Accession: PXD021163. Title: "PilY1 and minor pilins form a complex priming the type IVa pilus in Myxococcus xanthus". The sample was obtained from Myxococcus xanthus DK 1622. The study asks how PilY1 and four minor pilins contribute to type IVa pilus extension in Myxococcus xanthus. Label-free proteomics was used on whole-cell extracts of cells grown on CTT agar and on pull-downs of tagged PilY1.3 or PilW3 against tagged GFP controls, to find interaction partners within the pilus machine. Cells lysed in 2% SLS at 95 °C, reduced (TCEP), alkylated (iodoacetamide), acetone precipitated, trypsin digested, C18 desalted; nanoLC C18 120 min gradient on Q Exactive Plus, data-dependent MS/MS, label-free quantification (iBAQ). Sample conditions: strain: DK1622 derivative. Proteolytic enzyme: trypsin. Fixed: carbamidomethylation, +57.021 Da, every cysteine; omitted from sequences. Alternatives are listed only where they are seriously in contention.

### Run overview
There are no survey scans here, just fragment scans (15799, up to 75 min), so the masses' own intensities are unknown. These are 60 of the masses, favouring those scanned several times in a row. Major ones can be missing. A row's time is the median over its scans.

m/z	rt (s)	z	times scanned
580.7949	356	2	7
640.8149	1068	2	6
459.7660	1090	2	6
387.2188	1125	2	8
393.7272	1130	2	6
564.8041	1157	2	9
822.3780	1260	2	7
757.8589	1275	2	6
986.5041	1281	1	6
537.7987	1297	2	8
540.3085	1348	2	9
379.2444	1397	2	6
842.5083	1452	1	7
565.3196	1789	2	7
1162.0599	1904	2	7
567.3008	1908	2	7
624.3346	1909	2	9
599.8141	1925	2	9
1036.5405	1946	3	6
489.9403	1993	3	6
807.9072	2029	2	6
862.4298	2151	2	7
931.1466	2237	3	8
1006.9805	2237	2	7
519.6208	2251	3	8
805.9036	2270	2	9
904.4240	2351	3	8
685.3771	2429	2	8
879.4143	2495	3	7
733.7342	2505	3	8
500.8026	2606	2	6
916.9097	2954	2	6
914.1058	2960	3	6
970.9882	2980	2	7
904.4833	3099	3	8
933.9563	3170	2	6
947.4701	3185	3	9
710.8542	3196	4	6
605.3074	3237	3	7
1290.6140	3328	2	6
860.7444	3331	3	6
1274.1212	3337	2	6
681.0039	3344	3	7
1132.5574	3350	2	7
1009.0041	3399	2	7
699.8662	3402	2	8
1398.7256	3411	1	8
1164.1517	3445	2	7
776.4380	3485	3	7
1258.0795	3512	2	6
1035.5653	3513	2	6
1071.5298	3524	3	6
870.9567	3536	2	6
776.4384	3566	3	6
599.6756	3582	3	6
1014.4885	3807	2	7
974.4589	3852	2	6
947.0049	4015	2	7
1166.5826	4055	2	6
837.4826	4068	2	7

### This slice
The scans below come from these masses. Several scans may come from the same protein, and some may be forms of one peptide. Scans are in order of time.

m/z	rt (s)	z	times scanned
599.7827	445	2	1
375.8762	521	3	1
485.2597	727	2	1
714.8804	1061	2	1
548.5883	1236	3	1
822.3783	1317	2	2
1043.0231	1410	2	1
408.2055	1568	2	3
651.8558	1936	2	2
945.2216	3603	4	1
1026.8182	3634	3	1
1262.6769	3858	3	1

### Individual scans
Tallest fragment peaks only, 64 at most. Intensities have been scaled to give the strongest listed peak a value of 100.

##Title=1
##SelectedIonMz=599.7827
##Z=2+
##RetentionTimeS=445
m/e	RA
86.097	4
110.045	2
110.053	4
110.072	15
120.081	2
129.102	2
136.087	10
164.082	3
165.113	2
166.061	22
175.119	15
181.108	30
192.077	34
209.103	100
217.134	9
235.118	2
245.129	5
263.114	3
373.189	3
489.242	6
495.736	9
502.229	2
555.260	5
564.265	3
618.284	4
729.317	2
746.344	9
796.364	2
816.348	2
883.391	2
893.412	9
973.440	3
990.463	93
Best match: AHPFQEAQDR (99%)
Source protein: Peptidase, M36 (Fungalysin) family (MXAN_3564, Q1D6G9)
Peak annotations:
209.103: b2
990.463: y8
181.108: a2
110.072: Imm-H
175.119: y1
495.736: y8 2+
746.344: y6
217.134: PF-CO internal
893.412: y7
489.242: y4
245.129: PF internal
555.260: y9-H2O 2+
618.284: y5
373.189: PFQ internal
973.440: y8-NH3
564.265: y9 2+
729.317: y6-NH3
120.081: Imm-F
502.229: PFQE internal
235.118: HP internal

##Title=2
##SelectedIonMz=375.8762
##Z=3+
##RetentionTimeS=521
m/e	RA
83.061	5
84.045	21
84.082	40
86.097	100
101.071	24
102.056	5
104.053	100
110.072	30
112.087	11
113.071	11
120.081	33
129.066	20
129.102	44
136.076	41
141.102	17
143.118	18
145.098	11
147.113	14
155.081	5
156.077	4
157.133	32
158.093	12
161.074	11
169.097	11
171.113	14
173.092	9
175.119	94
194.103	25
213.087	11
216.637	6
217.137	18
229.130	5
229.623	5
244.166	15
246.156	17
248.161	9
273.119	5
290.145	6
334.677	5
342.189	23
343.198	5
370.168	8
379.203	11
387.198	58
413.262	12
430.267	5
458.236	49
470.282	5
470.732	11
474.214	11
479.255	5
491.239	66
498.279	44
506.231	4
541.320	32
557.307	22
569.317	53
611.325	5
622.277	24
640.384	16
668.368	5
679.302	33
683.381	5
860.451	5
Best match: RGAGVGAVAPDR (99%)
Source protein: Peptidase, M36 (Fungalysin) family (MXAN_3564, Q1D6G9)
Peak annotations:
175.119: y1
387.198: y3
569.317: b7
458.236: y4
498.279: b6
541.320: a7
194.103: y3 2+
342.189: b4
557.307: y5
158.093: y1-NH3
112.087: Imm-R-NH3
370.168: y3-NH3
290.145: y2
273.119: y2-NH3
470.282: a6
229.623: y4 2+

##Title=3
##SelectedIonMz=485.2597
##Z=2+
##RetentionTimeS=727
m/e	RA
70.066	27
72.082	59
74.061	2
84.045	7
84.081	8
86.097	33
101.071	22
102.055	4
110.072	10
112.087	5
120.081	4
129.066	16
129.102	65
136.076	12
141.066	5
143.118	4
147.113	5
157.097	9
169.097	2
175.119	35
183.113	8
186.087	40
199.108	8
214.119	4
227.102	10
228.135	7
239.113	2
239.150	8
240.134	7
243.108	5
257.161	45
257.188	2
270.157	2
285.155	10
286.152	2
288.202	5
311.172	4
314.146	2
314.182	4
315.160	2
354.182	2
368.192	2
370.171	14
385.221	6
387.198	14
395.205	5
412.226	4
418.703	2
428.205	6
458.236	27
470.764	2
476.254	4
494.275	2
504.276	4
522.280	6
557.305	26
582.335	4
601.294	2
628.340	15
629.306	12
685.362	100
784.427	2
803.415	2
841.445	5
Relative to scan 2, the neutral mass is about 156.10 Da lighter. Shared peaks include scan 2's y1, y3, y4 and y5. Moved by the same mass: scan 2's b4 to 186.087 (b3 here).
Best match: GAGVGAVAPDR (99%)
Source protein: Peptidase, M36 (Fungalysin) family (MXAN_3564, Q1D6G9)
Peak annotations:
685.362: y7
129.102: GV-CO internal
72.082: Imm-V
257.161: a4
186.087: b3
175.119: y1
70.066: Imm-P
458.236: y4
557.305: y5
101.071: a2
129.066: b2
628.340: y6
387.198: y3
370.171: y3-NH3
285.155: b4
157.097: GV internal
228.135: AGV internal
112.087: Imm-R-NH3
395.205: b6-H2O
841.445: y9
214.119: GVG internal
412.226: y9-H2O 2+
476.254: precursor-H2O 2+
494.275: b7-H2O
169.097: AP internal
784.427: y8

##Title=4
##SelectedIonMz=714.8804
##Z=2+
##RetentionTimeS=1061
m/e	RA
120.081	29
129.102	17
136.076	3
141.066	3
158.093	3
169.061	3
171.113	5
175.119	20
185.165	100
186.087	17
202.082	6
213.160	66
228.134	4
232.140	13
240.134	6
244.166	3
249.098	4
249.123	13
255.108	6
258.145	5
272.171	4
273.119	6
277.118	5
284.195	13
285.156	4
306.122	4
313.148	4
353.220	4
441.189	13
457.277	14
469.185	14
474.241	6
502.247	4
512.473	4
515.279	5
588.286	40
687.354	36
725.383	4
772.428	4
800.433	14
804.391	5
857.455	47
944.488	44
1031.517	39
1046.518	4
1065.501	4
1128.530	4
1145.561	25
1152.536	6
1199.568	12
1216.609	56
Best match: LVANSSGLVNNQGR (99%)
Source protein: Peptidase, M36 (Fungalysin) family (MXAN_3564, Q1D6G9)
Peak annotations:
185.165: a2
213.160: b2
1216.609: y12
857.455: y8
944.488: y9
588.286: y5
1031.517: y10
687.354: y6
1145.561: y11
175.119: y1
186.087: AN internal
800.433: y7
232.140: y2
284.195: b3
1199.568: y12-NH3
273.119: ANS internal
474.241: y4
202.082: NS internal
255.108: ANS-H2O internal
240.134: SGL-H2O internal
258.145: SGL internal
171.113: VA internal
725.383: b8-NH3
1128.530: y11-NH3
285.156: VAN internal
158.093: y1-NH3

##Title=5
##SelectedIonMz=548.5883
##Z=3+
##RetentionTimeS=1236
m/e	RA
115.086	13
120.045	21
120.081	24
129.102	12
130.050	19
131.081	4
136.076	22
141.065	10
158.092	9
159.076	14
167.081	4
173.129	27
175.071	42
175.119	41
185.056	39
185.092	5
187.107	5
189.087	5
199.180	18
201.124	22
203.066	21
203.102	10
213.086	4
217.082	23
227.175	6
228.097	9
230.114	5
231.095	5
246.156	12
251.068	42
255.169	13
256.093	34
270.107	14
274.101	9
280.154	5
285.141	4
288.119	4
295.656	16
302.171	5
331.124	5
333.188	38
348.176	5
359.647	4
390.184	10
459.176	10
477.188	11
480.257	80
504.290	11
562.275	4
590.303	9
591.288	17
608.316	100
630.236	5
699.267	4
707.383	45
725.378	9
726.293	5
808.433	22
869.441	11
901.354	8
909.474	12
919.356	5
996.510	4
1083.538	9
Best match: DSAGTESSTTVQFSAR (99%)
Source protein: Peptidase, M36 (Fungalysin) family (MXAN_3564, Q1D6G9)
Peak annotations:
608.316: y5
480.257: y4
707.383: y6
175.071: a2
175.119: y1
185.056: b2-H2O
333.188: y3
256.093: b3-H2O
173.129: TV-CO internal
120.081: Imm-F
217.082: ES internal
201.124: TV internal
808.433: y7
203.066: b2
591.288: y5-NH3
295.656: y5-H2O 2+
159.076: SA internal
270.107: GTE-H2O internal
909.474: y8
246.156: y2
203.102: TT internal
141.065: SA-H2O internal
158.092: y1-NH3
590.303: y5-H2O
1083.538: y10
274.101: b3
331.124: b4
302.171: TTV internal
231.095: TE internal
230.114: AGT internal
189.087: ST internal
630.236: b7-H2O
919.356: b10-H2O
185.092: TT-H2O internal
131.081: SA-CO internal
288.119: GTE internal
996.510: y9
213.086: TE-H2O internal

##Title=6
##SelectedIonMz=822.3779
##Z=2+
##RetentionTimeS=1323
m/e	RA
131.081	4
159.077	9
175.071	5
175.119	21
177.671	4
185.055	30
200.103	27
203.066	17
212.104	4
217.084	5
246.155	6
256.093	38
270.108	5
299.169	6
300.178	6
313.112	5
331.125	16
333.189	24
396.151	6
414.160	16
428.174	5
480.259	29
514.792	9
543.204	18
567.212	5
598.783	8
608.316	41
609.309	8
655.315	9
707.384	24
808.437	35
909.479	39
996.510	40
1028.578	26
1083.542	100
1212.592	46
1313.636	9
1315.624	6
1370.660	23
Same neutral mass as scan 5, in a different charge state. Shared peaks include scan 5's y3, y4, y5, y6, y7, y8, y9 and y10.
Best match: DSAGTESSTTVQFSAR (99%)
Source protein: Peptidase, M36 (Fungalysin) family (MXAN_3564, Q1D6G9)
Peak annotations:
1083.542: y10
1212.592: y11
608.316: y5
996.510: y9
909.479: y8
256.093: b3-H2O
808.437: y7
185.055: b2-H2O
480.259: y4
333.189: y3
707.384: y6
1370.660: y13
175.119: y1
543.204: b6-H2O
203.066: b2
414.160: b5-H2O
331.125: b4
1313.636: y12
159.077: SA internal
246.155: y2
313.112: b4-H2O
175.071: a2
217.084: ES internal
131.081: SA-CO internal

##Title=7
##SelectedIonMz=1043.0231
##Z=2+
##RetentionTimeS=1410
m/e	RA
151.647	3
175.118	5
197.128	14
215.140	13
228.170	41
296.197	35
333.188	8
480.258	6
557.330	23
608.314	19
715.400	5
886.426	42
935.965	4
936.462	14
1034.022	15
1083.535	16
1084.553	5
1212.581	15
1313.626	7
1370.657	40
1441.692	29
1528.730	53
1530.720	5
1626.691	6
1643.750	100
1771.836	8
Relative to scan 5, this peptide measures about 441.29 Da heavier. Shared peaks include that scan's y1, y3, y4, y5 and y10. Shifted by that mass: scan 5's b3 to 715.400 (b7 here).
Best match: LTVKDSAGTESSTTVQFSAR (99%)
Source protein: Peptidase, M36 (Fungalysin) family (MXAN_3564, Q1D6G9)
Peak annotations:
1643.750: y16
1528.730: y15
886.426: y17 2+
228.170: VK internal
1370.657: y13
296.197: b3-H2O
1441.692: y14
557.330: b5
608.314: y5
1083.535: y10
1212.581: y11
1034.022: precursor-H2O 2+
197.128: b2-H2O
215.140: b2
333.188: y3
1771.836: y17
1313.626: y12
480.258: y4
175.118: y1
715.400: b7
935.965: y18 2+

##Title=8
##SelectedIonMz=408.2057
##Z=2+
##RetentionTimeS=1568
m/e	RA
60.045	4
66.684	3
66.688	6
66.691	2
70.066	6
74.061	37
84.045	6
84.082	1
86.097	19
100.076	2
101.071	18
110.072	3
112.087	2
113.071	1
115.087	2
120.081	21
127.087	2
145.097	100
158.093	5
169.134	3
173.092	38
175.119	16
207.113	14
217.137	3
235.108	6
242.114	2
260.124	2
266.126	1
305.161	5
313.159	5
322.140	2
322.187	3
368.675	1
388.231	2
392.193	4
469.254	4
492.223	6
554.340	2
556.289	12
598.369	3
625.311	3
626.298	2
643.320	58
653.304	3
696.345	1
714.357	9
Best match: TASFSFR (99%)
Source protein: Peptidase, M36 (Fungalysin) family (MXAN_3564, Q1D6G9)
Peak annotations:
145.097: a2
643.320: y5
173.092: b2
74.061: a1
120.081: Imm-F
175.119: y1
207.113: SF-CO internal
556.289: y4
714.357: y6
235.108: SF internal
158.093: y1-NH3
313.159: y5-H2O 2+
305.161: y2-NH3
60.045: Imm-S
392.193: y3-NH3
322.187: y2
625.311: y5-H2O
260.124: b3
242.114: b3-H2O
626.298: y5-NH3
112.087: Imm-R-NH3
322.140: SFS internal
696.345: y6-H2O

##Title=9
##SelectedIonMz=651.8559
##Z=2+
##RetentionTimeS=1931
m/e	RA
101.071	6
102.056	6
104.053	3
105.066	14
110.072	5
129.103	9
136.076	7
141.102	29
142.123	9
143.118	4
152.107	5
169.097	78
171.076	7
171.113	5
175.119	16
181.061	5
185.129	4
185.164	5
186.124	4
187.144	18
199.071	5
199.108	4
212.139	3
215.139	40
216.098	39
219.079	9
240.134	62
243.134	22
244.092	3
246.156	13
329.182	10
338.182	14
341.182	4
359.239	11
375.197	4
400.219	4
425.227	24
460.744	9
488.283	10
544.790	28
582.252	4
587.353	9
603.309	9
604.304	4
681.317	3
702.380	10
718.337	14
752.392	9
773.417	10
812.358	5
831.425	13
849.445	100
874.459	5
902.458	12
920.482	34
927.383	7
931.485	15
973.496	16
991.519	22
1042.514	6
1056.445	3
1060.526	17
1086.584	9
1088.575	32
Best match: LTPAAPTYLEAR (99%)
Source protein: Peptidase, M36 (Fungalysin) family (MXAN_3564, Q1D6G9)
Peak annotations:
849.445: y7
169.097: PA internal
240.134: PAA internal
215.139: b2
920.482: y8
1088.575: y10
141.102: PA-CO internal
544.790: y10 2+
425.227: y7 2+
991.519: y9
187.144: a2
175.119: y1
246.156: y2
488.283: y4
460.744: y8 2+
752.392: y6
136.076: Imm-Y
102.056: Imm-E
171.113: TP-CO internal
199.108: TP internal
341.182: TPAA internal
375.197: y3
Likely interfering peptide: LEEGTADLDALR/2 at m/z 651.83, with b2 243.134, y3 359.239, y5 587.353, y6 702.380, y7 773.417, y8 874.459, y9 931.485, y10 1060.526

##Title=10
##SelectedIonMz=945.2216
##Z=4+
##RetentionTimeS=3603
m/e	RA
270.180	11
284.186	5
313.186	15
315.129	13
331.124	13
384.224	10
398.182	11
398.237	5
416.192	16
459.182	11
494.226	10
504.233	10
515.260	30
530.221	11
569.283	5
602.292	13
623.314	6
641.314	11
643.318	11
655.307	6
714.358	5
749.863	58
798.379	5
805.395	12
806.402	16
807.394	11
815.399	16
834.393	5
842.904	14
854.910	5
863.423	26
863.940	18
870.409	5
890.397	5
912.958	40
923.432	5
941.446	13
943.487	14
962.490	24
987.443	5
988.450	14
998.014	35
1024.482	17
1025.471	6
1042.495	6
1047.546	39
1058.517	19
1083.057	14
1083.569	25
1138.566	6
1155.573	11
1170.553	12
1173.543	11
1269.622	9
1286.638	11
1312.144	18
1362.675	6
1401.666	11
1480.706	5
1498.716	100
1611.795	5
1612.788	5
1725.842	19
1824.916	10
Best match: WTQVSGPNATISGADQAVAVVNLPDLDDKTASFSFR (99%)
Source protein: Peptidase, M36 (Fungalysin) family (MXAN_3564, Q1D6G9)
Peak annotations:
1498.716: y13
749.863: y13 2+
912.958: y16 2+
1047.546: y19 2+
998.014: y18 2+
515.260: b4
863.423: y15 2+
962.490: y17 2+
1725.842: y15
1058.517: y9
1312.144: y25 2+
1024.482: b10-H2O
806.402: y14 2+
416.192: b3
815.399: y7
313.186: VVN internal
1083.057: y20 2+
943.487: y8
602.292: b5
331.124: SGAD internal
315.129: ADQ internal
941.446: b9
1173.543: y10
1401.666: y12
398.182: b3-H2O
1286.638: y11
270.180: VAV internal
643.318: y5
1155.573: b11
1824.916: y16
384.224: AVVN internal
1269.622: y11-NH3
1042.495: b10
1025.471: b10-NH3
923.432: b9-H2O
1480.706: y13-H2O
1612.788: y14 M+1
870.409: b8
714.358: y6
798.379: y7-NH3
854.910: y15-NH3 2+
1611.795: y14

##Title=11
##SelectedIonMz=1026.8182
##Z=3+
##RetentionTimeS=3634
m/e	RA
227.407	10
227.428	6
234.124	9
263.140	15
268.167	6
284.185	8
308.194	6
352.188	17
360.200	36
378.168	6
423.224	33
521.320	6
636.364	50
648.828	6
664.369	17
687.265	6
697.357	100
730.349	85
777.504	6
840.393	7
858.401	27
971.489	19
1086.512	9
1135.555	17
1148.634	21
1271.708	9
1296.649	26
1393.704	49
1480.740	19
Best match: NFGDAAGAGGQLSFGTFSPPLDIQPSADQGR (90%)
Source protein: Prepilin-type N-terminal cleavage/methylation domain protein (MXAN_1369, Q1DCJ7)
Peak annotations:
697.357: y13 2+
730.349: y7
1393.704: y13
360.200: y3
423.224: PPLD internal
858.401: y8
1296.649: y12
971.489: y9
1480.740: y14
664.369: PPLDIQ internal
234.124: a2
1086.512: y10
840.393: y8-H2O
687.265: b8-NH3
648.828: y12 2+
308.194: PPL internal

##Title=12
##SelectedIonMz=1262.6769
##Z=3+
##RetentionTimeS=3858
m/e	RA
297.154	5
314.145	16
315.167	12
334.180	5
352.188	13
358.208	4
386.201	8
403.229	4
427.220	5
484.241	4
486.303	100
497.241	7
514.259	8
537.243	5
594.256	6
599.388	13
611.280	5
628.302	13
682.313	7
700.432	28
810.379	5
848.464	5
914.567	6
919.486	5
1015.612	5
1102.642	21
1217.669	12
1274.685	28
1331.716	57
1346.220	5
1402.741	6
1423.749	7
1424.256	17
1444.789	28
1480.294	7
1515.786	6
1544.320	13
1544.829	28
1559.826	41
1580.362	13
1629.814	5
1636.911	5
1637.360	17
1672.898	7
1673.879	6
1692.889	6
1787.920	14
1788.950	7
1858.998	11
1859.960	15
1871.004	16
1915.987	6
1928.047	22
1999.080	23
Best match: VTNAQNAGAIGVIIHDNVAGPTIDLGGDSTTITIPTLR (99%)
Source protein: Peptidase, M36 (Fungalysin) family (MXAN_3564, Q1D6G9)
Peak annotations:
486.303: y4
1331.716: y13
1559.826: y15
700.432: y6
1274.685: y12
1444.789: y14
1544.829: y31 2+ M+1
1999.080: y20
1928.047: y19
1102.642: y10
1424.256: y28 2+ M+1
314.145: NAQ internal
1871.004: y18
1787.920: b18
1544.320: y31 2+
599.388: y5
628.302: b6
1217.669: y11
315.167: b3
1858.998: b19
386.201: b4
514.259: b5
1480.294: y29 2+
1423.749: y28 2+
1672.898: y16
497.241: b5-NH3
682.313: b7-NH3
914.567: y8
1915.987: b20
1015.612: y9
611.280: b6-NH3
297.154: b3-H2O
427.220: PTID internal
810.379: b9-NH3
358.208: a4

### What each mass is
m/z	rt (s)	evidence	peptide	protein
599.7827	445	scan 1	AHPFQEAQDR	Peptidase, M36 (Fungalysin) family (Q1D6G9)
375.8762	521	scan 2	RGAGVGAVAPDR	Peptidase, M36 (Fungalysin) family (Q1D6G9)
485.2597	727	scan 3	GAGVGAVAPDR	Peptidase, M36 (Fungalysin) family (Q1D6G9)
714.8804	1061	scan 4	LVANSSGLVNNQGR	Peptidase, M36 (Fungalysin) family (Q1D6G9)
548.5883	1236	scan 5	DSAGTESSTTVQFSAR	Peptidase, M36 (Fungalysin) family (Q1D6G9)
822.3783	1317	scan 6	DSAGTESSTTVQFSAR	Peptidase, M36 (Fungalysin) family (Q1D6G9)
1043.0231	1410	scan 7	LTVKDSAGTESSTTVQFSAR	Peptidase, M36 (Fungalysin) family (Q1D6G9)
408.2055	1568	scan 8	TASFSFR	Peptidase, M36 (Fungalysin) family (Q1D6G9)
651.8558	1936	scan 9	LTPAAPTYLEAR	Peptidase, M36 (Fungalysin) family (Q1D6G9)
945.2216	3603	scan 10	WTQVSGPNATISGADQAVAVVNLPDLDDKTASFSFR	Peptidase, M36 (Fungalysin) family (Q1D6G9)
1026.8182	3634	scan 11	NFGDAAGAGGQLSFGTFSPPLDIQPSADQGR	Prepilin-type N-terminal cleavage/methylation domain protein (Q1DCJ7)
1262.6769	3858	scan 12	VTNAQNAGAIGVIIHDNVAGPTIDLGGDSTTITIPTLR	Peptidase, M36 (Fungalysin) family (Q1D6G9)

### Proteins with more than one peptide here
- Scans 1, 2, 3, 4, 5, 6, 7, 8, 9, 10 and 12: 10 peptides of Peptidase, M36 (Fungalysin) family (MXAN_3564, Q1D6G9). These scans cover residues 570-607, 656-669, 783-792, 803-814, 839-850 and 1691-1746 of its 1780 residues.